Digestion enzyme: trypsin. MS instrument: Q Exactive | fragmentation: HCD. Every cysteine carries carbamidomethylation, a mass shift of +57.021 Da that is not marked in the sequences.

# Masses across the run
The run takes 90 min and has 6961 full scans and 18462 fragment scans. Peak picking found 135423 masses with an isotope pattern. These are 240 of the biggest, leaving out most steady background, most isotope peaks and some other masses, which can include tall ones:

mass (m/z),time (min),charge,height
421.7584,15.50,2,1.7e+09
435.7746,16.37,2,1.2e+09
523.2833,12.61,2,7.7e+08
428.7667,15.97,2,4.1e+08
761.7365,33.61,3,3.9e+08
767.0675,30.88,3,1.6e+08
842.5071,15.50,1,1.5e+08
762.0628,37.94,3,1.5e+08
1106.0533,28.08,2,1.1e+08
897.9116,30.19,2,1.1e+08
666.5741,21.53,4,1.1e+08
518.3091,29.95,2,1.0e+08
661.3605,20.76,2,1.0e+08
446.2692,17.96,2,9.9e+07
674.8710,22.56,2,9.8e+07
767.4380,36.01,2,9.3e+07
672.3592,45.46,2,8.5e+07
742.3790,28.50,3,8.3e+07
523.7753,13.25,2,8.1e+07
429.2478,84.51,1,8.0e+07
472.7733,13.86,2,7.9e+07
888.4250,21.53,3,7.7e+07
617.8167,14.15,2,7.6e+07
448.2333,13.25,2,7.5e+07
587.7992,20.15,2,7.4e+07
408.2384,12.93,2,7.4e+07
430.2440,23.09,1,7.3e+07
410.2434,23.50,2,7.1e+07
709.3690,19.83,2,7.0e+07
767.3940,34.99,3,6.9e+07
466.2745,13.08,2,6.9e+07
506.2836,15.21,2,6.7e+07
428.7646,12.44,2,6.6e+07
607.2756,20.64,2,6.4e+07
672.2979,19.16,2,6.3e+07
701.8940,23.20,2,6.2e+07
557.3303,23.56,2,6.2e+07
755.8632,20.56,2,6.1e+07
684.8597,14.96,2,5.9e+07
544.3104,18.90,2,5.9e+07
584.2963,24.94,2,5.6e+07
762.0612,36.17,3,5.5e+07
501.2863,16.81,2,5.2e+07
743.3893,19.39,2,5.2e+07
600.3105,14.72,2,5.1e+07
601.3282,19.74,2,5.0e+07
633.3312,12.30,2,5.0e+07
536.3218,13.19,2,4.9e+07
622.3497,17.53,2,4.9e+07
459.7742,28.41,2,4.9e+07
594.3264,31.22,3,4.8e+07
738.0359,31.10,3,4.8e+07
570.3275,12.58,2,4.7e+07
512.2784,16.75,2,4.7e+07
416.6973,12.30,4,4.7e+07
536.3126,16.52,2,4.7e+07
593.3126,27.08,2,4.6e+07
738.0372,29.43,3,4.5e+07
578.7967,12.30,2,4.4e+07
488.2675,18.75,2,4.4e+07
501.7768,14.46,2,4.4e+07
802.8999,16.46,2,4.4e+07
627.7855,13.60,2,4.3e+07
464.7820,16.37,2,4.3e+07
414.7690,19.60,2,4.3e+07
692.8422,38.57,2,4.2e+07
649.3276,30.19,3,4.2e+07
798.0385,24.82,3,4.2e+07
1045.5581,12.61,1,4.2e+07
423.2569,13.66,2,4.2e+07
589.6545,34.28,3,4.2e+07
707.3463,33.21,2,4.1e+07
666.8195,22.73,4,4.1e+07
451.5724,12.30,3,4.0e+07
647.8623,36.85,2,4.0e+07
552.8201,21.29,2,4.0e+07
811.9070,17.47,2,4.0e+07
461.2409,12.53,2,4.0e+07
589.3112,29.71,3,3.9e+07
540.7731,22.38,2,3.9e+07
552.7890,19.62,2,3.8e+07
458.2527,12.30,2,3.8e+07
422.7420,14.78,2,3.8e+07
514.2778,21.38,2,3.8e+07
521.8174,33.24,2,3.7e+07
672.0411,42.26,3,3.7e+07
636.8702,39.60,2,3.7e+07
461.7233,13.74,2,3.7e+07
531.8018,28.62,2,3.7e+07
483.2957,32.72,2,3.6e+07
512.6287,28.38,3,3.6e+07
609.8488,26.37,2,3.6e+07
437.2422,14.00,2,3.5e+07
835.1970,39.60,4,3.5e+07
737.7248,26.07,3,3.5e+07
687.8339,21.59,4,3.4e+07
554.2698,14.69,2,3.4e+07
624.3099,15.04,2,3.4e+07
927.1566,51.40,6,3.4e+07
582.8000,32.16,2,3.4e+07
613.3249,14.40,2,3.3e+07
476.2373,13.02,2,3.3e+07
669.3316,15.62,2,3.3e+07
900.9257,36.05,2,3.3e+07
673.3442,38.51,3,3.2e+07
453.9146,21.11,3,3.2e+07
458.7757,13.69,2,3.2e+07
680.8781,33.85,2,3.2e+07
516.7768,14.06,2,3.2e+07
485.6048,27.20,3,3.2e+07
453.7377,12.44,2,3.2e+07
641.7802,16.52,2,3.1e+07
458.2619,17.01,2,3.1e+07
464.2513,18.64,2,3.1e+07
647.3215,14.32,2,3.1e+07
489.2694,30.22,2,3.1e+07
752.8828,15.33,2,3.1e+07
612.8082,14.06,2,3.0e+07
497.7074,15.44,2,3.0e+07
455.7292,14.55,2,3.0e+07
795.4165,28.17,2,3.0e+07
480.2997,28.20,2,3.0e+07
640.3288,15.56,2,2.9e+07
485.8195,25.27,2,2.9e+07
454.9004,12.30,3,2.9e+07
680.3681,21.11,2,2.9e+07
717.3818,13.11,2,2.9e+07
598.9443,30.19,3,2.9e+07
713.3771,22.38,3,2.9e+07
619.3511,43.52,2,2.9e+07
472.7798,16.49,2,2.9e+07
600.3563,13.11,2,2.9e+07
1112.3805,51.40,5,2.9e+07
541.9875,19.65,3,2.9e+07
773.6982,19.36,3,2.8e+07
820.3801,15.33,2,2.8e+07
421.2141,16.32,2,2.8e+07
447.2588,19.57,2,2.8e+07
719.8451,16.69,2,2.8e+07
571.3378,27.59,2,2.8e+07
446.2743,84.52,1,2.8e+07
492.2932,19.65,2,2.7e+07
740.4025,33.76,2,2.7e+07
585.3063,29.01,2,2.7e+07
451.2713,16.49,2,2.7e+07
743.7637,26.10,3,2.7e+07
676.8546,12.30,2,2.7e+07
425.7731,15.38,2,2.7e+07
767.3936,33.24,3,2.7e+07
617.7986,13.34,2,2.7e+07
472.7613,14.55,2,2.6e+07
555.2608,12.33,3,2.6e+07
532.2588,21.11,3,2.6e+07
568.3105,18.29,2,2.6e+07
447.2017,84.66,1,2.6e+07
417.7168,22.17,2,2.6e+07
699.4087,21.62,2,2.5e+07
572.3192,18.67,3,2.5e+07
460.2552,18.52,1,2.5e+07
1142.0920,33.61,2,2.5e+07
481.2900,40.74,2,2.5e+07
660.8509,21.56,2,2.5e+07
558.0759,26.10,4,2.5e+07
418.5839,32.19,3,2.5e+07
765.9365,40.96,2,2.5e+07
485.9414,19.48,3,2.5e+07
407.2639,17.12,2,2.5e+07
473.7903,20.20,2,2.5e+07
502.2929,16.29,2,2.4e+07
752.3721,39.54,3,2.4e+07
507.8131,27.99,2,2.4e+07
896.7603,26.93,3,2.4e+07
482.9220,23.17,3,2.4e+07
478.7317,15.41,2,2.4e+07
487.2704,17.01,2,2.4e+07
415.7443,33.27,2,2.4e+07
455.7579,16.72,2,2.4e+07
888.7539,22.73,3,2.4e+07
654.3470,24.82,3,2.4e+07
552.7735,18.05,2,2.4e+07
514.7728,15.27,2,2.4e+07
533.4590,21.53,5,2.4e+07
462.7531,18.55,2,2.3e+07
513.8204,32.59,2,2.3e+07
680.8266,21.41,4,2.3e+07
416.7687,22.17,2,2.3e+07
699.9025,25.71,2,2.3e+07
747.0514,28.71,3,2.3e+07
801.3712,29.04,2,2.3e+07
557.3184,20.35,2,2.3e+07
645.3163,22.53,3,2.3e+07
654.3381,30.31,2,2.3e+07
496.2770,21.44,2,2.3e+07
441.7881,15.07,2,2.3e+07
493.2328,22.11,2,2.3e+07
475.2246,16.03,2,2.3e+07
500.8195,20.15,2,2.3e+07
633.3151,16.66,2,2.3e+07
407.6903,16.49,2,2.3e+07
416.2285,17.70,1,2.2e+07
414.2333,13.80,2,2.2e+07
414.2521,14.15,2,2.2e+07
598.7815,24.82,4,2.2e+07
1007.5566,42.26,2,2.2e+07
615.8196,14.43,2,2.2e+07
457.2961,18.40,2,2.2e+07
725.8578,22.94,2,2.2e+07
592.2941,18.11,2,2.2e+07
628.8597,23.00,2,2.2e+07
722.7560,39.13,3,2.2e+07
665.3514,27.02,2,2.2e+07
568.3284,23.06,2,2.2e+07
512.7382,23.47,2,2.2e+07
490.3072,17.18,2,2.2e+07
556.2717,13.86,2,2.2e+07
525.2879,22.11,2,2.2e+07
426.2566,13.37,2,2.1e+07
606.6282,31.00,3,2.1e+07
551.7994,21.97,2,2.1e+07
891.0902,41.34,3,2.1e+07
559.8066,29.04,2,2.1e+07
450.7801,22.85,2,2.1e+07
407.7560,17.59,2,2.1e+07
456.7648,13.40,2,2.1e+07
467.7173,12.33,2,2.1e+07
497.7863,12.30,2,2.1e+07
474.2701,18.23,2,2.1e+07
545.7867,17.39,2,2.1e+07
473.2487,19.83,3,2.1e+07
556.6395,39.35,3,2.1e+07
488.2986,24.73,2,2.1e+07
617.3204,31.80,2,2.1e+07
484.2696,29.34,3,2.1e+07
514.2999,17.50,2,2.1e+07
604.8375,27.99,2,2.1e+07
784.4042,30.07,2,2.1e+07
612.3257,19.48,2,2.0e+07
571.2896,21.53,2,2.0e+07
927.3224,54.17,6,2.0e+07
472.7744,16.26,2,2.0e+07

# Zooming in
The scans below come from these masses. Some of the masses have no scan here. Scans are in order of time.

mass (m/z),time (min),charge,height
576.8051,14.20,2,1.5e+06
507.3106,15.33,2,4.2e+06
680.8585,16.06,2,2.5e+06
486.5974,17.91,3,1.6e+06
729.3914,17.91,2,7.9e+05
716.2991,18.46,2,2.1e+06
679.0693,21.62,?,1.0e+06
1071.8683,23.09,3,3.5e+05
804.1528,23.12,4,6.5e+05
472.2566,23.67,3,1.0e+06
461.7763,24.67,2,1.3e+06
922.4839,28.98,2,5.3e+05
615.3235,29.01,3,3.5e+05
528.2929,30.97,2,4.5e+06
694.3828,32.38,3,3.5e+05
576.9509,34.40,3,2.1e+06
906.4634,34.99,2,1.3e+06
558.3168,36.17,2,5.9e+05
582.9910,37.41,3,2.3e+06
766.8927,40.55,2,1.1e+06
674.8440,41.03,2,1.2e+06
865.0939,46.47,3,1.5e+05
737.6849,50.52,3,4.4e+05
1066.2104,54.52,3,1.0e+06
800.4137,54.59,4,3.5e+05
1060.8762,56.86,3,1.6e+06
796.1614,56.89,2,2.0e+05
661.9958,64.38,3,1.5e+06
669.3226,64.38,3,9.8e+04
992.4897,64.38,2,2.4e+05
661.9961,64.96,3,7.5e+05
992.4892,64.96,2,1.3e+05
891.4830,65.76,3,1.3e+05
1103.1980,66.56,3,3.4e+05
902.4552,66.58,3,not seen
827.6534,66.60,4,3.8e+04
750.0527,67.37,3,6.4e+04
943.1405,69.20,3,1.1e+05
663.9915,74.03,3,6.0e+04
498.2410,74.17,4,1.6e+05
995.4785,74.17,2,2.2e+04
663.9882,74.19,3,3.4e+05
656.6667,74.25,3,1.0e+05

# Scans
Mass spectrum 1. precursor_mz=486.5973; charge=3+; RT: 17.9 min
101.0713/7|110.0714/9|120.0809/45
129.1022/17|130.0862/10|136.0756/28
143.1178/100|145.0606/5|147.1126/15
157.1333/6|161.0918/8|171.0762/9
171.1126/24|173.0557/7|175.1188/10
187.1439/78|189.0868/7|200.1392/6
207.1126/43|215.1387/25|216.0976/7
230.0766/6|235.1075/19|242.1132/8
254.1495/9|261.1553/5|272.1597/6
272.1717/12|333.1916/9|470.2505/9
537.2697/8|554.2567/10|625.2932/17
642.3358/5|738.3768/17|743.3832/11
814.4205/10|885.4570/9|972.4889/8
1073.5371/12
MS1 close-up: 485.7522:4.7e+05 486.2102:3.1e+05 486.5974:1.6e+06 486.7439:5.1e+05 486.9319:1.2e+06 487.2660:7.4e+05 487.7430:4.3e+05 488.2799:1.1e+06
Proposed peptide: GITITSAATTAHWK (confident)
Matched peaks: 110.0714: immonium H; 129.1022: y1-H2O; 130.0862: y1-NH3; 143.1178: a2; 147.1126: y1; 171.1126: b2; 254.1495: b3-H2O; 272.1597: b3; 333.1916: y2; 470.2505: y3; 537.2697: y10^2; 642.3358: y5; 743.3832: y6; 814.4205: y7; 885.4570: y8; 972.4889: y9; 1073.5371: y10

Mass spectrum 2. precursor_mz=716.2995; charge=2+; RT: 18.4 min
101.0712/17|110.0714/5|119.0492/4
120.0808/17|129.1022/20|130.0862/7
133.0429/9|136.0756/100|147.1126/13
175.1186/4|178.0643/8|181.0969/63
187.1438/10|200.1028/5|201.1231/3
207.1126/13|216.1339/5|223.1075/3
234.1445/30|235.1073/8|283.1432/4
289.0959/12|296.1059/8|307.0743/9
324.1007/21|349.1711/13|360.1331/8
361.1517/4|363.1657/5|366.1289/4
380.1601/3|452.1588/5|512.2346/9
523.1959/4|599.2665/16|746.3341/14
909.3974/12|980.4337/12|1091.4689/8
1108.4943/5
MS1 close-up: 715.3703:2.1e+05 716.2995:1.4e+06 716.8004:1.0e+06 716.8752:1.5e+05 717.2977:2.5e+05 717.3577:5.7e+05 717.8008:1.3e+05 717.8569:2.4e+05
Proposed peptide: YCQAYFSYDSK (confident)
Matched peaks: 101.0712: immonium Q; 120.0808: immonium F; 129.1022: y1-H2O; 130.0862: y1-NH3; 133.0429: immonium C(cam); 136.0756: immonium Y; 147.1126: y1; 200.1028: int. QA; 207.1126: int. AY-CO; 216.1339: y2-H2O; 234.1445: y2; 235.1073: int. AY; 289.0959: int. CQ; 296.1059: a2; 324.1007: b2; 349.1711: y3; 360.1331: int. CQA; 363.1657: int. QAY; 366.1289: int. SYD; 452.1588: b3; 512.2346: y4; 523.1959: b4; 599.2665: y5; 746.3341: y6; 909.3974: y7; 980.4337: y8; 1091.4689: y9-NH3; 1108.4943: y9

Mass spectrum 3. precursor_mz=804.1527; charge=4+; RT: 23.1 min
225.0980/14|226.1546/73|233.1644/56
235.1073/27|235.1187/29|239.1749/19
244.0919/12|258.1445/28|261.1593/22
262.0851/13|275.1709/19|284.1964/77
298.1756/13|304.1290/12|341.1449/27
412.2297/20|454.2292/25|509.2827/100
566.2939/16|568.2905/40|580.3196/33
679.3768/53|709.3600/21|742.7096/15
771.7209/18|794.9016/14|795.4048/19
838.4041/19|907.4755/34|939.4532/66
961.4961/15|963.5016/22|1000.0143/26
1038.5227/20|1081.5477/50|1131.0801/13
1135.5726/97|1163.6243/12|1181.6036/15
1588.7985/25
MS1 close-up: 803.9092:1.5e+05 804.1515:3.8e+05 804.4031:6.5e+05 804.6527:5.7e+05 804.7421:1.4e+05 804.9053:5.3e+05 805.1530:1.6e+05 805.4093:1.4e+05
Proposed peptide: GIIFSSSCTVYGQPKPENLPVTEEAPHQK (confident)
Matched peaks: 226.1546: int. PK; 233.1644: int. IF-CO; 235.1073: int. FS; 235.1187: int. PH; 244.0919: int. EN; 258.1445: y2-NH3; 261.1593: int. IF; 262.0851: int. CT; 275.1709: y2; 284.1964: b3; 298.1756: int. PVT; 341.1449: int. PEN; 412.2297: y3; 454.2292: int. PENL; 509.2827: y4; 566.2939: int. PKPEN; 568.2905: y10^2; 580.3196: y5; 679.3768: int. PKPENL; 709.3600: y6; 794.9016: y14^2; 795.4048: y14^2 M+1; 838.4041: y7; 907.4755: y16^2; 939.4532: y8; 1000.0143: y18^2; 1038.5227: y9; 1081.5477: y19^2; 1131.0801: y20^2; 1135.5726: y10; 1181.6036: y21^2; 1588.7985: y14

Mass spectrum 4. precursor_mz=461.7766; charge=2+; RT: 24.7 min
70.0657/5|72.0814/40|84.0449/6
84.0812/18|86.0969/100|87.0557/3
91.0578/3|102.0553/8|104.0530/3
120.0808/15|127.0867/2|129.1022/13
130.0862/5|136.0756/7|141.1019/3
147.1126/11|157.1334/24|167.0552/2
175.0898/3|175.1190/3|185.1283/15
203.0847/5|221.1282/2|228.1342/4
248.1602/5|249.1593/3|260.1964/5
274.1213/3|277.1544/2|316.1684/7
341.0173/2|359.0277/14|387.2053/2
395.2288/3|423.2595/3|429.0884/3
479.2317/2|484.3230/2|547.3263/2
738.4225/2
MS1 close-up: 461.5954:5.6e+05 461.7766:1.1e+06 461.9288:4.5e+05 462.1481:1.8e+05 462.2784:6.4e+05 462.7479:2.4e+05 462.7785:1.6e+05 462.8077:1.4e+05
Proposed peptide: LAAMLYIK (confident)
Matched peaks: 84.0812: immonium K-NH3; 86.0969: immonium L/I; 104.0530: immonium M; 129.1022: y1-H2O; 130.0862: y1-NH3; 136.0756: immonium Y; 147.1126: y1; 157.1334: a2; 175.0898: int. AM-CO; 185.1283: b2; 203.0847: int. AM; 249.1593: int. LY-CO; 260.1964: y2; 274.1213: int. AAM; 277.1544: int. LY; 316.1684: int. AML; 387.2053: b4; 423.2595: y3; 479.2317: int. AMLY; 738.4225: y6

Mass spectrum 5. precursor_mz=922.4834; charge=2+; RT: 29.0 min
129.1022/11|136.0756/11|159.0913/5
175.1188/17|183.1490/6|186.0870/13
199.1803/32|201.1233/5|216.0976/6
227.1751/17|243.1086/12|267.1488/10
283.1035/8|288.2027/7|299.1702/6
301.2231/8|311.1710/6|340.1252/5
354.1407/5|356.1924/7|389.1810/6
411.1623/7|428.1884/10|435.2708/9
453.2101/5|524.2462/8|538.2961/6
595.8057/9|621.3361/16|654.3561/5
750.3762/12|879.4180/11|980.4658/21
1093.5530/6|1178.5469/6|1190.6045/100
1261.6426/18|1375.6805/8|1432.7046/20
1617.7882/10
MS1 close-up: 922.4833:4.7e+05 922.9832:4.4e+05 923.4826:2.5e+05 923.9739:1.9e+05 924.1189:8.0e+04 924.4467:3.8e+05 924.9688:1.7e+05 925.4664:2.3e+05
Proposed peptide: IIGQGNAPLTEEGEFIR (confident)
Matched peaks: 175.1188: y1; 186.0870: int. GQ; 199.1803: a2; 227.1751: b2; 243.1086: int. GQG; 288.2027: y2; 299.1702: int. IGQ; 356.1924: int. IGQG; 435.2708: y3; 595.8057: y10^2; 621.3361: y5; 654.3561: b7; 750.3762: y6; 879.4180: y7; 980.4658: y8; 1093.5530: y9; 1190.6045: y10; 1261.6426: y11; 1375.6805: y12; 1432.7046: y13; 1617.7882: y15

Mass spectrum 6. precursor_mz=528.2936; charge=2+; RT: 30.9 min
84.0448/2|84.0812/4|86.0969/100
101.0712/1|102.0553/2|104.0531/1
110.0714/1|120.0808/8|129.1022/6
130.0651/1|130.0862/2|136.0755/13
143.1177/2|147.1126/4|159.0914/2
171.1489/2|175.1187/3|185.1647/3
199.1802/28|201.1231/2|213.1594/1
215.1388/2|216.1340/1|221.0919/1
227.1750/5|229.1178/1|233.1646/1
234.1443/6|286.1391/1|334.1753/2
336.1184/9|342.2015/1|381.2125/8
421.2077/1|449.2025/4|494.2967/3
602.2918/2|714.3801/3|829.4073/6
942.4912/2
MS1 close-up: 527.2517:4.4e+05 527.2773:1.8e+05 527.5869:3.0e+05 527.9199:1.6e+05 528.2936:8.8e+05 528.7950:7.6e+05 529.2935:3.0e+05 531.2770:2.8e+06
Proposed peptide: ILDGYLFSK (confident)
Matched peaks: 84.0812: immonium K-NH3; 86.0969: immonium L/I; 120.0808: immonium F; 129.1022: y1-H2O; 130.0862: y1-NH3; 136.0755: immonium Y; 147.1126: y1; 199.1802: a2; 201.1231: int. LD-CO; 216.1340: y2-H2O; 221.0919: int. GY; 227.1750: b2; 229.1178: int. LD; 234.1443: y2; 286.1391: int. LDG; 334.1753: int. GYL; 336.1184: int. DGY; 342.2015: b3; 381.2125: y3; 449.2025: int. LDGY; 494.2967: y4; 714.3801: y6; 829.4073: y7; 942.4912: y8

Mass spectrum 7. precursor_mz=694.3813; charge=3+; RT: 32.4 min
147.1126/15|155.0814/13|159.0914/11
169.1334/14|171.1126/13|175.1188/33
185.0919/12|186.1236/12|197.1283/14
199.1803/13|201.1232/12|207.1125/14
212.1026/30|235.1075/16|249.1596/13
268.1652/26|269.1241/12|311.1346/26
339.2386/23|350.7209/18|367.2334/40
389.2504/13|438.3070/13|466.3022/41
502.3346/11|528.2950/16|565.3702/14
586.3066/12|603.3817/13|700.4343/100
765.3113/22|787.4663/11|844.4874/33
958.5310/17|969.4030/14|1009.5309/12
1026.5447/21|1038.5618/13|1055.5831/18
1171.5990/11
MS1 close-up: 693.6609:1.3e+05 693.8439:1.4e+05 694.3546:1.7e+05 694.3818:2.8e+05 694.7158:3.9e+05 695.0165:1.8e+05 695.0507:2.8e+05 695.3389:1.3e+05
Proposed peptide: VPGLVVSSTADPNGSPTITLR (confident)
Matched peaks: 155.0814: int. PG; 169.1334: a2; 171.1126: int. GL; 175.1188: y1; 185.0919: int. SP; 186.1236: y3-H2O^2; 197.1283: b2; 212.1026: int. PN; 268.1652: int. PGL; 269.1241: int. PNG; 339.2386: a4; 350.7209: y6^2; 367.2334: b4; 389.2504: y3; 438.3070: a5; 466.3022: b5; 502.3346: y4; 528.2950: y10^2; 565.3702: b6; 603.3817: y5; 700.4343: y6; 787.4663: y7; 844.4874: y8; 958.5310: y9; 1026.5447: b11; 1038.5618: y10-NH3; 1055.5831: y10

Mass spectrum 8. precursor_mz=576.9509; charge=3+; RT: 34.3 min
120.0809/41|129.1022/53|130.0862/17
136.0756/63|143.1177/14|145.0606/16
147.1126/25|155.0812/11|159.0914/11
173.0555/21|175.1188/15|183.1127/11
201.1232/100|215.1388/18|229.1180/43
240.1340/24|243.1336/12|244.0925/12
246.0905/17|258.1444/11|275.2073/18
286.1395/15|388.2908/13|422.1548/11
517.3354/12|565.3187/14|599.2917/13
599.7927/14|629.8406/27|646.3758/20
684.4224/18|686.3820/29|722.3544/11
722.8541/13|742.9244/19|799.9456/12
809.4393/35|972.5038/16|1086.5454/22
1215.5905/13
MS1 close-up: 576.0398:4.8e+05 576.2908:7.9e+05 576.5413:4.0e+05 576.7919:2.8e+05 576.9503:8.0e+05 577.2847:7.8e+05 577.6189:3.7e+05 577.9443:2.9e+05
Proposed peptide: DGLDLENYYEELKK (confident)
Matched peaks: 129.1022: y1-H2O; 130.0862: y1-NH3; 136.0756: immonium Y; 145.0606: a2; 147.1126: y1; 173.0555: b2; 201.1232: int. LD-CO; 215.1388: int. LE-CO; 229.1180: int. LD; 243.1336: int. LE; 244.0925: int. EN; 258.1444: a3; 275.2073: y2; 286.1395: b3; 388.2908: y3; 422.1548: int. YEE; 517.3354: y4; 599.2917: y9-H2O^2; 599.7927: y9-H2O^2 M+1; 646.3758: y5; 722.3544: y11^2; 722.8541: y11^2 M+1; 809.4393: y6; 972.5038: y7; 1086.5454: y8; 1215.5905: y9

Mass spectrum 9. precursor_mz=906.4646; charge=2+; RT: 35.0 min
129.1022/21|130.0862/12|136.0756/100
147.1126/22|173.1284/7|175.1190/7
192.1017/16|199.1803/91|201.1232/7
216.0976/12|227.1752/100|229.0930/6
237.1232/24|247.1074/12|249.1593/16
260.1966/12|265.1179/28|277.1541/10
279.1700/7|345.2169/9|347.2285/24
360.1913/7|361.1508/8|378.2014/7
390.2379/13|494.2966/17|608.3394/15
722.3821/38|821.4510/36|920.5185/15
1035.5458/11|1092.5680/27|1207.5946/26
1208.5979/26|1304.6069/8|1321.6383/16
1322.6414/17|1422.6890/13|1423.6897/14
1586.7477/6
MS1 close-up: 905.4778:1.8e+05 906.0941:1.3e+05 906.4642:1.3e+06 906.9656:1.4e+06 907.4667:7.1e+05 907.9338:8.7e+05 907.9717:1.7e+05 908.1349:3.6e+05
Proposed peptide: none found

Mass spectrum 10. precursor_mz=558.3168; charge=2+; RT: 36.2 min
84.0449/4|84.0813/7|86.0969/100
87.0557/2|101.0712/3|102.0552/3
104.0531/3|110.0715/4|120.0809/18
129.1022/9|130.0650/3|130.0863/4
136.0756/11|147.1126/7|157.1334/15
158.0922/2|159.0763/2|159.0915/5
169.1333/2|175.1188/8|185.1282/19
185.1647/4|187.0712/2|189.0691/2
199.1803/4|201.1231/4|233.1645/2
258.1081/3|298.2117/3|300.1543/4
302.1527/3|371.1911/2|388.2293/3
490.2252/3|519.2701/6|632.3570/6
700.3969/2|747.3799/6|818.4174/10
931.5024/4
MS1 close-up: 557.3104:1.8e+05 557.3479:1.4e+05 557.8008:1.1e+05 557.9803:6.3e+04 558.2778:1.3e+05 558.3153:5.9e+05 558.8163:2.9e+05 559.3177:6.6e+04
Proposed peptide: IAIADIMAAAR (confident)
Matched peaks: 86.0969: immonium L/I; 104.0531: immonium M; 157.1334: a2; 158.0922: y1-NH3; 159.0763: int. AD-CO; 175.1188: y1; 185.1282: b2; 187.0712: int. AD; 298.2117: b3; 300.1543: int. IAD; 371.1911: int. AIAD; 388.2293: y4; 519.2701: y5; 632.3570: y6; 747.3799: y7; 818.4174: y8; 931.5024: y9

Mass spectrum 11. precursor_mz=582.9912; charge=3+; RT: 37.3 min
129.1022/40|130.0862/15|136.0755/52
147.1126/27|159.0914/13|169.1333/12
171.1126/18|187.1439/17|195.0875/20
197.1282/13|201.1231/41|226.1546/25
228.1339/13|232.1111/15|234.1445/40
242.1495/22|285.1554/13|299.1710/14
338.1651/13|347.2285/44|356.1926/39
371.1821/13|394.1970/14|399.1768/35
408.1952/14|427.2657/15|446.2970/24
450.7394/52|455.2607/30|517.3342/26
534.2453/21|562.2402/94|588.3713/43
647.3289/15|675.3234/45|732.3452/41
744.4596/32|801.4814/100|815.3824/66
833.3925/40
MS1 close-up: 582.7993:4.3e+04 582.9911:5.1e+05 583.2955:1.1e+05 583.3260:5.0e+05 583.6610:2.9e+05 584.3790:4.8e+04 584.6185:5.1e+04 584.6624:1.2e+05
Proposed peptide: HGGFYLGTIGGVAAVLSK (confident)
Matched peaks: 129.1022: y1-H2O; 130.0862: y1-NH3; 136.0755: immonium Y; 147.1126: y1; 171.1126: int. LG; 195.0875: b2; 201.1231: int. LS; 228.1339: int. IGG; 234.1445: y2; 242.1495: int. VAA; 285.1554: int. GGVA; 299.1710: int. GVAA; 338.1651: b6^2; 347.2285: y3; 371.1821: a4; 399.1768: b4; 408.1952: b8-H2O^2; 446.2970: y4; 517.3342: y5; 534.2453: a5; 562.2402: b5; 588.3713: y6; 647.3289: a6; 675.3234: b6; 732.3452: b7; 744.4596: y8; 801.4814: y9; 815.3824: b8-H2O; 833.3925: b8

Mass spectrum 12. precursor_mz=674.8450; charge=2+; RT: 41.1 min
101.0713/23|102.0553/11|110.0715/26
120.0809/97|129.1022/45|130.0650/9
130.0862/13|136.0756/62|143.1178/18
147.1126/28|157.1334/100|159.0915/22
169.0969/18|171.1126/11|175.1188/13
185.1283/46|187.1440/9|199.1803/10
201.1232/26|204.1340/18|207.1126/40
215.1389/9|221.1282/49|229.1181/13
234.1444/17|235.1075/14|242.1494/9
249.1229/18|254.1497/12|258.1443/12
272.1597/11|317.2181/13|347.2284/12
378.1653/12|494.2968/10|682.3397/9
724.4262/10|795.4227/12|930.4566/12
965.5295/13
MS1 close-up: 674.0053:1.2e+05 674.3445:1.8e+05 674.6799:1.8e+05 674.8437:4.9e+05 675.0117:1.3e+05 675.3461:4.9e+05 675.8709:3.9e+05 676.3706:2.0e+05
Proposed peptide: ALSFDASYFLSK (confident)
Matched peaks: 120.0809: immonium F; 129.1022: y1-H2O; 130.0862: y1-NH3; 136.0756: immonium Y; 147.1126: y1; 157.1334: a2; 185.1283: b2; 201.1232: int. LS; 207.1126: int. SF-CO; 234.1444: y2; 235.1075: int. SF; 254.1497: b3-H2O; 272.1597: b3; 347.2284: y3; 494.2968: y4; 930.4566: y8

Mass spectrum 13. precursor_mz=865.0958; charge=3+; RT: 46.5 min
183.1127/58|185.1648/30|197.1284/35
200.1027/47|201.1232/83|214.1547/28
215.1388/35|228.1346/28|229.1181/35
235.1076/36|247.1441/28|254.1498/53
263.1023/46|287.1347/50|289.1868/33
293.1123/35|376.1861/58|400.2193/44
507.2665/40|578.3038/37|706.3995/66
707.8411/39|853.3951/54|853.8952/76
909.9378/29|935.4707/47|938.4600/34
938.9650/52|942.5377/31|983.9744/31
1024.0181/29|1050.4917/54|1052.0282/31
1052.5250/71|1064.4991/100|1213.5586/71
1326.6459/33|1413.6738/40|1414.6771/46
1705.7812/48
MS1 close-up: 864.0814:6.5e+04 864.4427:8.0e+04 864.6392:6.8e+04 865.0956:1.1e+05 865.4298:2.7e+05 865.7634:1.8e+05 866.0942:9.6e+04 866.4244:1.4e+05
Proposed peptide: ISAQLDFIYESLYDNDKAAFNR (confident)
Matched peaks: 183.1127: b2-H2O; 200.1027: int. AQ; 201.1232: b2; 229.1181: int. LD; 235.1076: int. DF-CO; 254.1498: b3-H2O; 263.1023: int. DF; 287.1347: int. SAQ; 293.1123: int. YE; 376.1861: int. LDF; 400.2193: b4; 507.2665: y4; 578.3038: y5; 706.3995: y6; 853.3951: y14^2; 853.8952: y14^2 M+1; 909.9378: y15^2; 935.4707: y8; 1050.4917: y9; 1213.5586: y10; 1326.6459: y11; 1413.6738: y12; 1414.6771: y12 M+1; 1705.7812: y14

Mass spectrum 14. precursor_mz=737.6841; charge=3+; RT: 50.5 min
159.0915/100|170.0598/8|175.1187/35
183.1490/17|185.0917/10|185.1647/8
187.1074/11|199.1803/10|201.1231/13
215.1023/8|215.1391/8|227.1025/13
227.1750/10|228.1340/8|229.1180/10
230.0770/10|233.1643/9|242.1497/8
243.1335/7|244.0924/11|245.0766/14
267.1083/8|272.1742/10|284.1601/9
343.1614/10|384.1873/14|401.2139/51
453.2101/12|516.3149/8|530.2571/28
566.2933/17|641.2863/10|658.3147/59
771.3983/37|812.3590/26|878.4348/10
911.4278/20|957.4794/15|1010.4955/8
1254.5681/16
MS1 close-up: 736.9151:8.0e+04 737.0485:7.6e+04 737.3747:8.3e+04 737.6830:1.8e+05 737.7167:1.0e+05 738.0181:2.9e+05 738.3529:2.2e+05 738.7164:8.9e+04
Proposed peptide: SVEHLMDVVDEWIQEPER (confident)
Matched peaks: 159.0915: immonium W; 175.1187: y1; 187.1074: b2; 201.1231: int. VE-CO; 215.1023: int. DV; 227.1025: int. EP; 229.1180: int. VE; 242.1497: int. IQ; 245.0766: int. DE; 267.1083: int. EH; 384.1873: y3-NH3; 401.2139: y3; 453.2101: b4; 530.2571: y4; 566.2933: b5; 641.2863: y5-NH3; 658.3147: y5; 771.3983: y6; 812.3590: b7; 911.4278: b8; 957.4794: y7; 1010.4955: b9; 1254.5681: b11

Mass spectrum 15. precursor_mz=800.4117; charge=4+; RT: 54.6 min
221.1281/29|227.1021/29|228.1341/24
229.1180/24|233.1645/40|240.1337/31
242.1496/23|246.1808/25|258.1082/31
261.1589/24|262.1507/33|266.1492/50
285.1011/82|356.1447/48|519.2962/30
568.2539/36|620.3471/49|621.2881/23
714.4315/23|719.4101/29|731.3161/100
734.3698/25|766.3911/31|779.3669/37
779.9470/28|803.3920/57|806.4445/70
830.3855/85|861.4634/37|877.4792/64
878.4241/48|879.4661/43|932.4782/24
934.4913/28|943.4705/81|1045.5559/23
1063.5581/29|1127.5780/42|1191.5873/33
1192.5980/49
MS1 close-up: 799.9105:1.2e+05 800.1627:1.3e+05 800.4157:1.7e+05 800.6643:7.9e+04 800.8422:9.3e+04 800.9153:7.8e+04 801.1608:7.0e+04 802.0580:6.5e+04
Proposed peptide: HM(ox)PSVYVLPPAPEELSLQEWASVTCLVK isolated at M+2 (fairly confident)
Matched peaks: 227.1021: int. PE; 242.1496: int. LQ; 246.1808: y2; 258.1082: int. QE; 266.1492: int. PPA; 285.1011: b2; 356.1447: int. PEE; 519.2962: y4; 568.2539: b5; 620.3471: y5; 621.2881: int. PPAPEE; 719.4101: y6; 731.3161: b6; 766.3911: b7-CH4SO; 806.4445: y7; 830.3855: b7; 877.4792: y8; 879.4661: b8-CH4SO; 943.4705: b8; 1045.5559: y9-H2O; 1063.5581: y9; 1127.5780: y20^2; 1192.5980: y10

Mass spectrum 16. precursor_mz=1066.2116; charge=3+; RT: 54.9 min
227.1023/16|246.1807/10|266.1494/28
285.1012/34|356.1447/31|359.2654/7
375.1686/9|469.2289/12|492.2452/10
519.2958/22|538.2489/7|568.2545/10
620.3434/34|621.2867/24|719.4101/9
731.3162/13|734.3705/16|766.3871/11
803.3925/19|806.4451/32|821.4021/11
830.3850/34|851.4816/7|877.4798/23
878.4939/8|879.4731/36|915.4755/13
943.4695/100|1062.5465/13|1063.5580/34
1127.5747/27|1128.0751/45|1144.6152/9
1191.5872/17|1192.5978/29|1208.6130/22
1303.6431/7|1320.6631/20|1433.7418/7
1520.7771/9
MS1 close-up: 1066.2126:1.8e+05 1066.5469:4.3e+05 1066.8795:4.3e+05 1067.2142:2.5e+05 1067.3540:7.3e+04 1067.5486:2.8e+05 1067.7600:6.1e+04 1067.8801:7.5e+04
Proposed peptide: HM(ox)PSVYVLPPAPEELSLQEWASVTCLVK (confident)
Matched peaks: 227.1023: int. PE; 246.1807: y2; 266.1494: int. PPA; 285.1012: b2; 356.1447: int. PEE; 359.2654: y3; 375.1686: int. TCL; 469.2289: int. PEEL; 492.2452: int. PPAPE; 519.2958: y4; 568.2545: b5; 620.3434: y5; 621.2867: int. PPAPEE; 719.4101: y6; 731.3162: b6; 766.3871: b7-CH4SO; 806.4451: y7; 830.3850: b7; 877.4798: y8; 879.4731: b8-CH4SO; 915.4755: a8; 943.4695: b8; 1063.5580: y9; 1127.5747: y20^2; 1128.0751: y20^2 M+1; 1144.6152: b11-CH4SO; 1192.5978: y10; 1208.6130: b11; 1303.6431: y11-NH3; 1320.6631: y11; 1433.7418: y12; 1520.7771: y13

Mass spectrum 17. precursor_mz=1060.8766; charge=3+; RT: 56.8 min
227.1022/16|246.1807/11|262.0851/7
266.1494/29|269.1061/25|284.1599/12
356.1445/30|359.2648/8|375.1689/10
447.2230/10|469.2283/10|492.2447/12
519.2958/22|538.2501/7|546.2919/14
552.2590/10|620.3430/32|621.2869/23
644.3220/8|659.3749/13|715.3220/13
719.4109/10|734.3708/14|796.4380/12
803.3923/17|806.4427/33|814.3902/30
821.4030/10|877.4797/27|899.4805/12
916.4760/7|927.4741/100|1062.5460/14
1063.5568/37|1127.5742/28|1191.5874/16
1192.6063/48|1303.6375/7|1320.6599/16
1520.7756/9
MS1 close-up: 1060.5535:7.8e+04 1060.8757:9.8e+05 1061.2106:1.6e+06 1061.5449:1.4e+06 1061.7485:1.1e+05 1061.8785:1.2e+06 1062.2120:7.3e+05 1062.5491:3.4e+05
Against scan 16, the neutral mass is about 16.01 Da lighter. Shared peaks include that scan's y5, y6, y7, y8, y9, y11, y13 and y20^2. Shifted by that mass: scan 16's b5 to 552.2590, b6 to 715.3220, b7 to 814.3902, b8 to 927.4741, b11 to 1192.6063.
Proposed peptide: HMPSVYVLPPAPEELSLQEWASVTCLVK (confident)
Matched peaks: 227.1022: b4^2; 246.1807: y2; 262.0851: int. TC; 266.1494: int. PPA; 269.1061: b2; 284.1599: int. PSV; 356.1445: int. PEE; 359.2648: y3; 375.1689: int. TCL; 447.2230: int. PSVY; 469.2283: int. PEEL; 492.2447: int. PPAPE; 519.2958: y4; 546.2919: int. PSVYV; 552.2590: b5; 620.3430: y5; 621.2869: int. PPAPEE; 659.3749: int. PSVYVL; 715.3220: b6; 719.4109: y6; 806.4427: y7; 814.3902: b7; 877.4797: y8; 899.4805: a8; 927.4741: b8; 1063.5568: y9; 1127.5742: y20^2; 1192.6063: b11; 1303.6375: y11-NH3; 1320.6599: y11; 1520.7756: y13

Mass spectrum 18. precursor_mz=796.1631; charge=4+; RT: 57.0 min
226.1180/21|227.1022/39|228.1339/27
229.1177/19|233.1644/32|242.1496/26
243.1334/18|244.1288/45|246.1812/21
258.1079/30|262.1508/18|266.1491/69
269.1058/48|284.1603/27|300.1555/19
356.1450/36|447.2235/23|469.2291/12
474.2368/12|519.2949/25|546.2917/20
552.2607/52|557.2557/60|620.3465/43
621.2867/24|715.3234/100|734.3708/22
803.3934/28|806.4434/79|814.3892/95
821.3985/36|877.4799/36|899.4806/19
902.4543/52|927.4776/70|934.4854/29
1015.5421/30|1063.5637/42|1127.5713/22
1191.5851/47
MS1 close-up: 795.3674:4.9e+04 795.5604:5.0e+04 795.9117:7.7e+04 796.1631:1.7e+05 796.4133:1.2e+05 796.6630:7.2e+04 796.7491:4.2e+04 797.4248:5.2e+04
Proposed peptide: HMPSVYVLPPAPEELSLQEWASVTCLVK isolated at M+1 (fairly confident)
Matched peaks: 227.1022: b4^2; 242.1496: int. LQ; 243.1334: int. EL; 246.1812: y2; 258.1079: int. QE; 266.1491: int. PPA; 269.1058: b2; 284.1603: int. PSV; 356.1450: int. PEE; 447.2235: int. PSVY; 469.2291: int. PEEL; 474.2368: int. VTCL; 519.2949: y4; 546.2917: int. PSVYV; 552.2607: b5; 620.3465: y5; 621.2867: int. PPAPEE; 715.3234: b6; 806.4434: y7; 814.3892: b7; 877.4799: y8; 899.4806: a8; 927.4776: b8; 1063.5637: y9; 1127.5713: y20^2

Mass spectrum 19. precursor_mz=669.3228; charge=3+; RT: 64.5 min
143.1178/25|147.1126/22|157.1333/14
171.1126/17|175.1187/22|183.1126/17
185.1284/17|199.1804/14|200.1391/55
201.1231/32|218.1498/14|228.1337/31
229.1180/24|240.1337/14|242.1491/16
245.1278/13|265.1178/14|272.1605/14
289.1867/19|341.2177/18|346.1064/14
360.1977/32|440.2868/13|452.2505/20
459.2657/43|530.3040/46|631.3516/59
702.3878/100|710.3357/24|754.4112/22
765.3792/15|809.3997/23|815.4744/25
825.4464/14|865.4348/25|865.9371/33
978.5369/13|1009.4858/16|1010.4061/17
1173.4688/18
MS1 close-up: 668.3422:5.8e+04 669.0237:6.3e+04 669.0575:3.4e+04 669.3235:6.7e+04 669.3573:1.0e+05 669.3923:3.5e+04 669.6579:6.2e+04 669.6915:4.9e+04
Proposed peptide: EM(ox)SLDDVVTYIATAVANR plus a sodium ion in place of a proton (+21.982 Da), site not determined (fairly confident)
Matched peaks: 143.1178: int. AV-CO; 157.1333: int. IA-CO; 171.1126: int. AV; 175.1187: y1; 183.1126: int. SL-H2O; 185.1284: int. IA; 201.1231: int. SL; 242.1491: int. AVA; 265.1178: int. TY; 272.1605: int. TAV; 346.1064: b3-H2O; 360.1977: y3; 459.2657: y4; 530.3040: y5; 631.3516: y6; 702.3878: y7; 765.3792: y14^2; 815.4744: y8; 865.4348: y16^2; 865.9371: y16^2 M+1; 978.5369: y9; 1010.4061: b9-H2O; 1173.4688: b10-H2O

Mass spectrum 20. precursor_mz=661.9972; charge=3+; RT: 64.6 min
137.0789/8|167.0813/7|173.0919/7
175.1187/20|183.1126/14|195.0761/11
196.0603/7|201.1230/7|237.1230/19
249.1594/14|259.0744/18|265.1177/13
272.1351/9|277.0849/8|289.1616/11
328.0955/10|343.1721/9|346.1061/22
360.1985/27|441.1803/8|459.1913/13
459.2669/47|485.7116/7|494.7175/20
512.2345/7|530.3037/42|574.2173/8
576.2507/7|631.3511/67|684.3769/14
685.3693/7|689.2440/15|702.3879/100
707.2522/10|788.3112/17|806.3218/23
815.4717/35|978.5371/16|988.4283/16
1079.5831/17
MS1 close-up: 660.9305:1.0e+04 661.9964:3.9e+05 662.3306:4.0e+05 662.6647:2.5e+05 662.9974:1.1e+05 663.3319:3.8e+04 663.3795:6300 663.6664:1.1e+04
Relative to scan 19, this peptide measures about 21.98 Da lighter. The peaks in common include that scan's y1, y3, y4, y5, y6, y7, y8 and y9.
Proposed peptide: EM(ox)SLDDVVTYIATAVANR (confident)
Matched peaks: 173.0919: int. AT; 175.1187: y1; 183.1126: int. SL-H2O; 201.1230: int. SL; 237.1230: int. TY-CO; 259.0744: b2-H2O; 265.1177: int. TY; 272.1351: y2-NH3; 277.0849: b2; 289.1616: y2; 343.1721: y3-NH3; 346.1061: b3-H2O; 360.1985: y3; 459.1913: b4-H2O; 459.2669: y4; 530.3037: y5; 574.2173: b5-H2O; 631.3511: y6; 684.3769: y7-H2O; 689.2440: b6-H2O; 702.3879: y7; 707.2522: b6; 788.3112: b7-H2O; 806.3218: b7; 815.4717: y8; 978.5371: y9; 988.4283: b9-H2O; 1079.5831: y10

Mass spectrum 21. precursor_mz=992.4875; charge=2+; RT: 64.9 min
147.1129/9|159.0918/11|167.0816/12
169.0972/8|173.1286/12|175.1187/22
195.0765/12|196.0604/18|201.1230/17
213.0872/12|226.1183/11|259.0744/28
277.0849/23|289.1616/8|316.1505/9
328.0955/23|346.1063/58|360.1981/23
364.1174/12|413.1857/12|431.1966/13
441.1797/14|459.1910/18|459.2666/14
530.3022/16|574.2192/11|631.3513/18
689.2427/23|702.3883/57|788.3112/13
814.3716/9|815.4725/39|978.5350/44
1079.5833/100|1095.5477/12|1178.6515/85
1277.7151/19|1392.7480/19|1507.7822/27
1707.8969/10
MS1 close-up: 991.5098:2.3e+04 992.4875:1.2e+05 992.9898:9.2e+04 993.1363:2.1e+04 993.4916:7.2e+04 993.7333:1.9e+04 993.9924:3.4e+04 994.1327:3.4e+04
The same neutral mass as scan 20, in a different charge state and at about the same time. Recurring here: scan 20's y3, y4, y5, y6, y7, y8, y9 and y10.
Proposed peptide: EM(ox)SLDDVVTYIATAVANR (confident)
Matched peaks: 173.1286: int. SL-CO; 175.1187: y1; 201.1230: int. SL; 213.0872: b2-CH4SO; 259.0744: b2-H2O; 277.0849: b2; 289.1616: y2; 316.1505: int. SLD; 346.1063: b3-H2O; 360.1981: y3; 364.1174: b3; 459.1910: b4-H2O; 459.2666: y4; 530.3022: y5; 574.2192: b5-H2O; 631.3513: y6; 689.2427: b6-H2O; 702.3883: y7; 788.3112: b7-H2O; 815.4725: y8; 978.5350: y9; 1079.5833: y10; 1178.6515: y11; 1277.7151: y12; 1392.7480: y13; 1507.7822: y14; 1707.8969: y16

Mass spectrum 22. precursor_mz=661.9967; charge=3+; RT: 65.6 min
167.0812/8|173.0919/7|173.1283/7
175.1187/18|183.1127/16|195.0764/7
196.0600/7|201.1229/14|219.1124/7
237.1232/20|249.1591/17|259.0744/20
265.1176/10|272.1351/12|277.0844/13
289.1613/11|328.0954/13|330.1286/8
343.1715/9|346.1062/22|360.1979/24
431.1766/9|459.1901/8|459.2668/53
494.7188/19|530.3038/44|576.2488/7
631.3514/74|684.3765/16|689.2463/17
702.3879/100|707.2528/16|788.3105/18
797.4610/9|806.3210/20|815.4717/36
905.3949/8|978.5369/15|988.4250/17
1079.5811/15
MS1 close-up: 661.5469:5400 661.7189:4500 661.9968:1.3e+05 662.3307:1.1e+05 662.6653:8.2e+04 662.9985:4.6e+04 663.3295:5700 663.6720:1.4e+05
Same precursor as scan 20. The peaks in common include that scan's y3, y4, y5, y6, y7, y8, y9 and y10.
Proposed peptide: EM(ox)SLDDVVTYIATAVANR (confident)
Matched peaks: 173.0919: int. AT; 173.1283: int. SL-CO; 175.1187: y1; 183.1127: int. SL-H2O; 201.1229: int. SL; 237.1232: int. TY-CO; 259.0744: b2-H2O; 265.1176: int. TY; 272.1351: y2-NH3; 277.0844: b2; 289.1613: y2; 330.1286: int. DDV; 343.1715: y3-NH3; 346.1062: b3-H2O; 360.1979: y3; 431.1766: int. SLDD; 459.1901: b4-H2O; 459.2668: y4; 530.3038: y5; 631.3514: y6; 684.3765: y7-H2O; 689.2463: b6-H2O; 702.3879: y7; 707.2528: b6; 788.3105: b7-H2O; 797.4610: y8-H2O; 806.3210: b7; 815.4717: y8; 905.3949: b8; 978.5369: y9; 988.4250: b9-H2O; 1079.5811: y10

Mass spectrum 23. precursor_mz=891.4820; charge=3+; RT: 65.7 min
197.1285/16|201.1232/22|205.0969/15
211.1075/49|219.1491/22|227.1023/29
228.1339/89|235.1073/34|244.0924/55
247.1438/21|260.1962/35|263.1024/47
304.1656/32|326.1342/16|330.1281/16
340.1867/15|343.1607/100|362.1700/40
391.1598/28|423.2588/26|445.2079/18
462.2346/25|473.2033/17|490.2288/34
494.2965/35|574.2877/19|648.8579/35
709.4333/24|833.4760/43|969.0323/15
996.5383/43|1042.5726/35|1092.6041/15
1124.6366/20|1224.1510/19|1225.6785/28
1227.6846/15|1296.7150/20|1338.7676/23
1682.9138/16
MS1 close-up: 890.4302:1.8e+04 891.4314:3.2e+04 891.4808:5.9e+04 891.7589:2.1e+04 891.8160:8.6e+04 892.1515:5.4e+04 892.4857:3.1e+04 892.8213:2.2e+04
Proposed peptide: VQDFVFGVVDDLLTKYPEIAYIK (confident)
Matched peaks: 205.0969: int. FG; 211.1075: b2-NH3; 219.1491: int. FV-CO; 227.1023: int. PE; 228.1339: b2; 235.1073: int. AY; 244.0924: int. QD; 247.1438: int. FV; 260.1962: y2; 263.1024: int. DF; 304.1656: int. VFG; 326.1342: b3-NH3; 330.1281: int. VDD; 340.1867: int. PEI; 343.1607: b3; 362.1700: int. DFV; 391.1598: int. QDF; 423.2588: y3; 462.2346: a4; 473.2033: b4-NH3; 490.2288: b4; 494.2965: y4; 574.2877: int. PEIAY; 833.4760: y7; 969.0323: y17^2; 996.5383: y8; 1042.5726: y18^2; 1124.6366: y9; 1225.6785: y10; 1338.7676: y11

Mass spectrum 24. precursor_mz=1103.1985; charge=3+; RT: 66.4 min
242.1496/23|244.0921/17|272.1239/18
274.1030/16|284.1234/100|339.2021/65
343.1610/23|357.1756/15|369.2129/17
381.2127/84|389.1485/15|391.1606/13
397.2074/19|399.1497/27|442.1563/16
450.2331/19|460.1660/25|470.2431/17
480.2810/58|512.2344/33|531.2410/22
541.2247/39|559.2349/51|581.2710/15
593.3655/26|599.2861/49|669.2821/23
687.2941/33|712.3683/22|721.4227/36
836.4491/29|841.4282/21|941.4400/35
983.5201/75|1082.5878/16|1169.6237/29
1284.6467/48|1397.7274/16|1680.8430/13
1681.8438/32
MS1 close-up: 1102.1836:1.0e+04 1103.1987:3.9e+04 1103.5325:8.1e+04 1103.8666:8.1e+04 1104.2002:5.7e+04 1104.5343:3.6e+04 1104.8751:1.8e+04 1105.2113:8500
Proposed peptide: DATDGVQPIQMEINDPADIDSVFDGAIVYAK (fairly confident)
Matched peaks: 242.1496: int. IQ; 244.0921: int. DGA; 272.1239: int. DGV; 274.1030: int. TDG; 284.1234: int. DPA; 339.2021: int. QPI; 343.1610: int. IND; 357.1756: int. EIN; 381.2127: y3; 389.1485: int. QME; 391.1606: int. FDGA; 397.2074: int. PADI; 399.1497: int. DPAD; 442.1563: b5-H2O; 460.1660: b5; 470.2431: int. PIQM; 480.2810: y4; 512.2344: int. PADID; 531.2410: a6; 541.2247: b6-H2O; 559.2349: b6; 593.3655: y5; 599.2861: int. PIQME; 669.2821: b7-H2O; 687.2941: b7; 712.3683: int. PIQMEI; 721.4227: y7; 836.4491: y8; 983.5201: y9; 1082.5878: y10; 1169.6237: y11; 1284.6467: y12; 1397.7274: y13; 1680.8430: y16

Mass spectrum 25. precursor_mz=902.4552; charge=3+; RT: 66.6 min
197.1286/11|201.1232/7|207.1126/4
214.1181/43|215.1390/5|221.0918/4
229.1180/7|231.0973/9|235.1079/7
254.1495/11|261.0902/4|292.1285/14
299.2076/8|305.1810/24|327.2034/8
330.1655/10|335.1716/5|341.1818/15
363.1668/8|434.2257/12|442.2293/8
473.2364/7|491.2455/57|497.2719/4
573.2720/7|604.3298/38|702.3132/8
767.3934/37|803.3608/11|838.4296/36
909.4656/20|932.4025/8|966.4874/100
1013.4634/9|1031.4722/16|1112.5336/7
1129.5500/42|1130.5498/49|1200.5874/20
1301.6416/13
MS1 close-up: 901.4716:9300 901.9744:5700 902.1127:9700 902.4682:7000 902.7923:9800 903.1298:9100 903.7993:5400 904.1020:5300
Proposed peptide: GGVLDMETEIVSGLTAYGAAYIGEGTK isolated at M+3 (fairly confident); else GGVLDMETEVISGLTAYGAAYIGEGTK isolated at M+3 (doubtful)
Two adjacent residues could be the other way round.
Matched peaks, taking the likeliest candidate: 197.1286: int. LT-H2O; 201.1232: int. LD-CO; 207.1126: int. AY-CO; 214.1181: b3; 215.1390: int. LT; 221.0918: int. YG; 229.1180: int. LD; 231.0973: int. ET; 235.1079: int. AY; 261.0902: int. ME; 292.1285: int. AYG; 299.2076: a4; 305.1810: y3; 327.2034: b4; 363.1668: int. AYGA; 434.2257: y4; 442.2293: b5; 473.2364: y5-H2O; 491.2455: y5; 573.2720: b6; 604.3298: y6; 702.3132: b7; 767.3934: y7; 803.3608: b8; 838.4296: y8; 909.4656: y9; 932.4025: b9; 966.4874: y10; 1112.5336: y11-NH3; 1129.5500: y11; 1130.5498: y11 M+1; 1200.5874: y12; 1301.6416: y13

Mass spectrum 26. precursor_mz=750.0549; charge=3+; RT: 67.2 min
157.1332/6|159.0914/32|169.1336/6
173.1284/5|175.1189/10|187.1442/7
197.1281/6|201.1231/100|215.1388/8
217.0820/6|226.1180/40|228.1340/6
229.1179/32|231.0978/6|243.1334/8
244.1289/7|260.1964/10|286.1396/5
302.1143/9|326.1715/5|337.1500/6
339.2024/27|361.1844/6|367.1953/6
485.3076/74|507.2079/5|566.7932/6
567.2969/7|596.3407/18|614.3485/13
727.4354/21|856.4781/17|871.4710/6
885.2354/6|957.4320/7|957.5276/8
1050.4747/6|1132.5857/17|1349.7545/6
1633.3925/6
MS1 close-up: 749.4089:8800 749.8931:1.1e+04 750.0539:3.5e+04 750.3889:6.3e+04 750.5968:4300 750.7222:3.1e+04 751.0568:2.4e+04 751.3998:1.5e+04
Proposed peptide: DLYDWIDKELTEIEPQLK (fairly confident)
Matched peaks: 159.0914: immonium W; 187.1442: int. LT-CO; 197.1281: int. LT-H2O; 201.1231: a2; 215.1388: int. LT; 226.1180: int. PQ; 229.1179: b2; 231.0978: int. TE; 243.1334: int. EL; 244.1289: int. DK; 260.1964: y2; 302.1143: int. DW; 339.2024: int. PQL; 485.3076: y4; 507.2079: b4; 596.3407: y5-H2O; 614.3485: y5; 727.4354: y6; 856.4781: y7; 871.4710: y14^2; 957.5276: y8

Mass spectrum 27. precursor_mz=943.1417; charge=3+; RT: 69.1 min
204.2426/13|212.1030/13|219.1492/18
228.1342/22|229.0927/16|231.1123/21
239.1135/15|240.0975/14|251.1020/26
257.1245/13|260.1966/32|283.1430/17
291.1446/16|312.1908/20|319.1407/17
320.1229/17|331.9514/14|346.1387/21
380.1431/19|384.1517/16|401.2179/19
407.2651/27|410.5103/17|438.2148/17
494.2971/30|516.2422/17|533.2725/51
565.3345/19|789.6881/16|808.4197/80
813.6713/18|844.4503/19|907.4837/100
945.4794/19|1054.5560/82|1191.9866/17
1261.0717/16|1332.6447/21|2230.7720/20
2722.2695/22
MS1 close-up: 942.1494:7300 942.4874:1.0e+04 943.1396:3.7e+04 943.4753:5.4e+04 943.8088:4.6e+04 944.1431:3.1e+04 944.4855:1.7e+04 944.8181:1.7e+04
Proposed peptide: LGFTNPLTQQFFTDYFVENASFLK (fairly confident)
Matched peaks: 212.1030: int. NP; 257.1245: int. QQ; 260.1966: y2; 312.1908: int. PLT; 380.1431: int. TDY; 401.2179: b4-H2O; 407.2651: y3; 494.2971: y4; 516.2422: b5-NH3; 533.2725: b5; 565.3345: y5; 808.4197: y7; 844.4503: b8; 907.4837: y8; 1054.5560: y9; 1332.6447: y11

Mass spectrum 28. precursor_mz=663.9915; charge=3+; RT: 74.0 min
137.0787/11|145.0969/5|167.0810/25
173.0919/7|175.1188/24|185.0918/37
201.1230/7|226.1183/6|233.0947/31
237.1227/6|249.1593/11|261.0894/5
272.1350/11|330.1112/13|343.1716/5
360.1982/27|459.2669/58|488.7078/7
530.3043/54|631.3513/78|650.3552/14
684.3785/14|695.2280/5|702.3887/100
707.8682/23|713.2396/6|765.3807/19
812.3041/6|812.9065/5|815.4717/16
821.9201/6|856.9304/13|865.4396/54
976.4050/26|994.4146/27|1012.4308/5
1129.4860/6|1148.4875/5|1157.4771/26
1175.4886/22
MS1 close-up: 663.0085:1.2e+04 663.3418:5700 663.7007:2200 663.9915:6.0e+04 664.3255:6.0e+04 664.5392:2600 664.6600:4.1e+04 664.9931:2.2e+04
Against scan 19, this peptide measures about 15.99 Da lighter. The peaks in common include scan 19's y3, y4, y5, y6, y7, y8, y14^2 and y16^2.
Proposed peptide: EMSLDDVVTYIATAVANR, carrying a sodium ion in place of a proton (+21.982 Da) at an undetermined site (fairly confident)
Matched peaks: 145.0969: int. AT-CO; 173.0919: int. AT; 175.1188: y1; 201.1230: int. SL; 233.0947: a2; 261.0894: b2; 272.1350: y2-NH3; 330.1112: b3-H2O; 343.1716: y3-NH3; 360.1982: y3; 459.2669: y4; 530.3043: y5; 631.3513: y6; 684.3785: y7-H2O; 695.2280: b6-H2O; 702.3887: y7; 707.8682: y13^2; 713.2396: b6; 765.3807: y14^2; 812.3041: b7; 815.4717: y8; 821.9201: y15^2; 856.9304: y16-NH3^2; 865.4396: y16^2; 994.4146: b9-H2O; 1012.4308: b9; 1157.4771: b10-H2O; 1175.4886: b10

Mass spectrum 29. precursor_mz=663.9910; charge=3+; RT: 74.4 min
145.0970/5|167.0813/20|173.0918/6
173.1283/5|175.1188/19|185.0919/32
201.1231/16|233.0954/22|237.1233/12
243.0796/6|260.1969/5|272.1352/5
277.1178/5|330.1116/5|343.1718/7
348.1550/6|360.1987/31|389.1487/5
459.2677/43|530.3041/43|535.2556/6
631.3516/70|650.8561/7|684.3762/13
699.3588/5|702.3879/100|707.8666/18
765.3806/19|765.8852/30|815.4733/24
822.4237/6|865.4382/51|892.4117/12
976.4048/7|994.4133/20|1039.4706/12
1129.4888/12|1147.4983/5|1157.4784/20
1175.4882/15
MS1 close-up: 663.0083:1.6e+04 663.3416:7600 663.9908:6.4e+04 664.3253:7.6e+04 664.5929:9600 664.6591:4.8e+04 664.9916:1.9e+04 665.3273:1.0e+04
Same precursor as scan 28 and at about the same time. The peaks in common include scan 28's y4, y5, y6, y7, y8, y13^2, y14^2 and y16^2.
Proposed peptide: EMSLDDVVTYIATAVANR with a sodium ion in place of a proton (+21.982 Da) (unlocalised) (fairly confident)
Matched peaks: 145.0970: int. AT-CO; 173.0918: int. AT; 173.1283: int. SL-CO; 175.1188: y1; 201.1231: int. SL; 233.0954: a2; 243.0796: b2-H2O; 272.1352: y2-NH3; 330.1116: b3-H2O; 343.1718: y3-NH3; 360.1987: y3; 459.2677: y4; 530.3041: y5; 631.3516: y6; 684.3762: y7-H2O; 699.3588: y13-NH3^2; 702.3879: y7; 707.8666: y13^2; 765.3806: y14^2; 765.8852: y14^2 M+1; 815.4733: y8; 865.4382: y16^2; 994.4133: b9-H2O; 1147.4983: a10; 1157.4784: b10-H2O; 1175.4882: b10

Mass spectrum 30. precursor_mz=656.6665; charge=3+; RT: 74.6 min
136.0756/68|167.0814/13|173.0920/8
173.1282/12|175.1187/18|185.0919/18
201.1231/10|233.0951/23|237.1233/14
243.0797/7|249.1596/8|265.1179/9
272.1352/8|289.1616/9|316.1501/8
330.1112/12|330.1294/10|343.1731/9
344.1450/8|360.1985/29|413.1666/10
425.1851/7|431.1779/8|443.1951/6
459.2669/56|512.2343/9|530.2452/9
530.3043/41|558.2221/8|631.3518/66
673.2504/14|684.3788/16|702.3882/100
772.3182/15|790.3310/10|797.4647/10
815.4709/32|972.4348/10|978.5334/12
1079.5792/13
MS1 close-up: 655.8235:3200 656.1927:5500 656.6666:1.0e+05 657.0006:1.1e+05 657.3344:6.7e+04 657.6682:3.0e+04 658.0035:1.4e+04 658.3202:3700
Compared with scan 21, the neutral mass is about 15.98 Da lighter. Recurring here: that scan's y3, y4, y5, y6, y7, y8, y9 and y10.
Proposed peptide: EMSLDDVVTYIATAVANR (confident)
Matched peaks: 136.0756: immonium Y; 173.0920: int. AT; 173.1282: int. SL-CO; 175.1187: y1; 201.1231: int. SL; 233.0951: a2; 237.1233: int. TY-CO; 243.0797: b2-H2O; 265.1179: int. TY; 272.1352: y2-NH3; 289.1616: y2; 316.1501: int. SLD; 330.1112: b3-H2O; 330.1294: int. DDV; 343.1731: y3-NH3; 344.1450: int. LDD; 360.1985: y3; 431.1779: int. SLDD; 443.1951: b4-H2O; 459.2669: y4; 530.3043: y5; 558.2221: b5-H2O; 631.3518: y6; 673.2504: b6-H2O; 684.3788: y7-H2O; 702.3882: y7; 772.3182: b7-H2O; 790.3310: b7; 797.4647: y8-H2O; 815.4709: y8; 972.4348: b9-H2O; 978.5334: y9; 1079.5792: y10

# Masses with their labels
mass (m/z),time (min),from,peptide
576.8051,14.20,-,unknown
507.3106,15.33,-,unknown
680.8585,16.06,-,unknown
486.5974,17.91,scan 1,GITITSAATTAHWK
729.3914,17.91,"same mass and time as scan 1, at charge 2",GITITSAATTAHWK
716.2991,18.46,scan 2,YCQAYFSYDSK
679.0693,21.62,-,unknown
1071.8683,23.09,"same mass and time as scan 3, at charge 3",GIIFSSSCTVYGQPKPENLPVTEEAPHQK
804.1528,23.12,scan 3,GIIFSSSCTVYGQPKPENLPVTEEAPHQK
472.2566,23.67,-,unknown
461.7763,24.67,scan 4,LAAMLYIK
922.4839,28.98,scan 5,IIGQGNAPLTEEGEFIR
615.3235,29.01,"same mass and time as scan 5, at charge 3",IIGQGNAPLTEEGEFIR
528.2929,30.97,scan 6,ILDGYLFSK
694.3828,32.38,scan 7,VPGLVVSSTADPNGSPTITLR
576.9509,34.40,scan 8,DGLDLENYYEELKK
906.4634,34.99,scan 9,unknown
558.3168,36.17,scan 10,IAIADIMAAAR
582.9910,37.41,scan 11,HGGFYLGTIGGVAAVLSK
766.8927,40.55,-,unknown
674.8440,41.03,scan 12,ALSFDASYFLSK
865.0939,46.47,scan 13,ISAQLDFIYESLYDNDKAAFNR
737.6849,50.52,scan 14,SVEHLMDVVDEWIQEPER
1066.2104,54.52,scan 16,HM(ox)PSVYVLPPAPEELSLQEWASVTCLVK
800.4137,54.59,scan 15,HM(ox)PSVYVLPPAPEELSLQEWASVTCLVK isolated at M+2
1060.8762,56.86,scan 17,HMPSVYVLPPAPEELSLQEWASVTCLVK
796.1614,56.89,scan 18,HMPSVYVLPPAPEELSLQEWASVTCLVK isolated at M+1
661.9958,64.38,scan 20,EM(ox)SLDDVVTYIATAVANR
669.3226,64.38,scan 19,EM(ox)SLDDVVTYIATAVANR with a sodium ion in place of a proton (+21.982 Da); the site is not settled
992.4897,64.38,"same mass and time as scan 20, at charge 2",EM(ox)SLDDVVTYIATAVANR
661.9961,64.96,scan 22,EM(ox)SLDDVVTYIATAVANR
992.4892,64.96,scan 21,EM(ox)SLDDVVTYIATAVANR
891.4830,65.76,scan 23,VQDFVFGVVDDLLTKYPEIAYIK
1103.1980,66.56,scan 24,DATDGVQPIQMEINDPADIDSVFDGAIVYAK
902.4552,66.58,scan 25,GGVLDMETEIVSGLTAYGAAYIGEGTK isolated at M+3
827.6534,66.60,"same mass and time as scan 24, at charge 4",DATDGVQPIQMEINDPADIDSVFDGAIVYAK
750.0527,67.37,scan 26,DLYDWIDKELTEIEPQLK
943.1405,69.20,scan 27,LGFTNPLTQQFFTDYFVENASFLK
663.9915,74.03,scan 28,"EMSLDDVVTYIATAVANR plus a sodium ion in place of a proton (+21.982 Da), site not determined"
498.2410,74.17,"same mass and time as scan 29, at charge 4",EMSLDDVVTYIATAVANR with a sodium ion in place of a proton (+21.982 Da) (unlocalised)
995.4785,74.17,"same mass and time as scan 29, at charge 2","EMSLDDVVTYIATAVANR and a sodium ion in place of a proton (+21.982 Da), position not fixed by the fragments"
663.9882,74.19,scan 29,"EMSLDDVVTYIATAVANR and a sodium ion in place of a proton (+21.982 Da), position not fixed by the fragments"
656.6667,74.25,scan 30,EMSLDDVVTYIATAVANR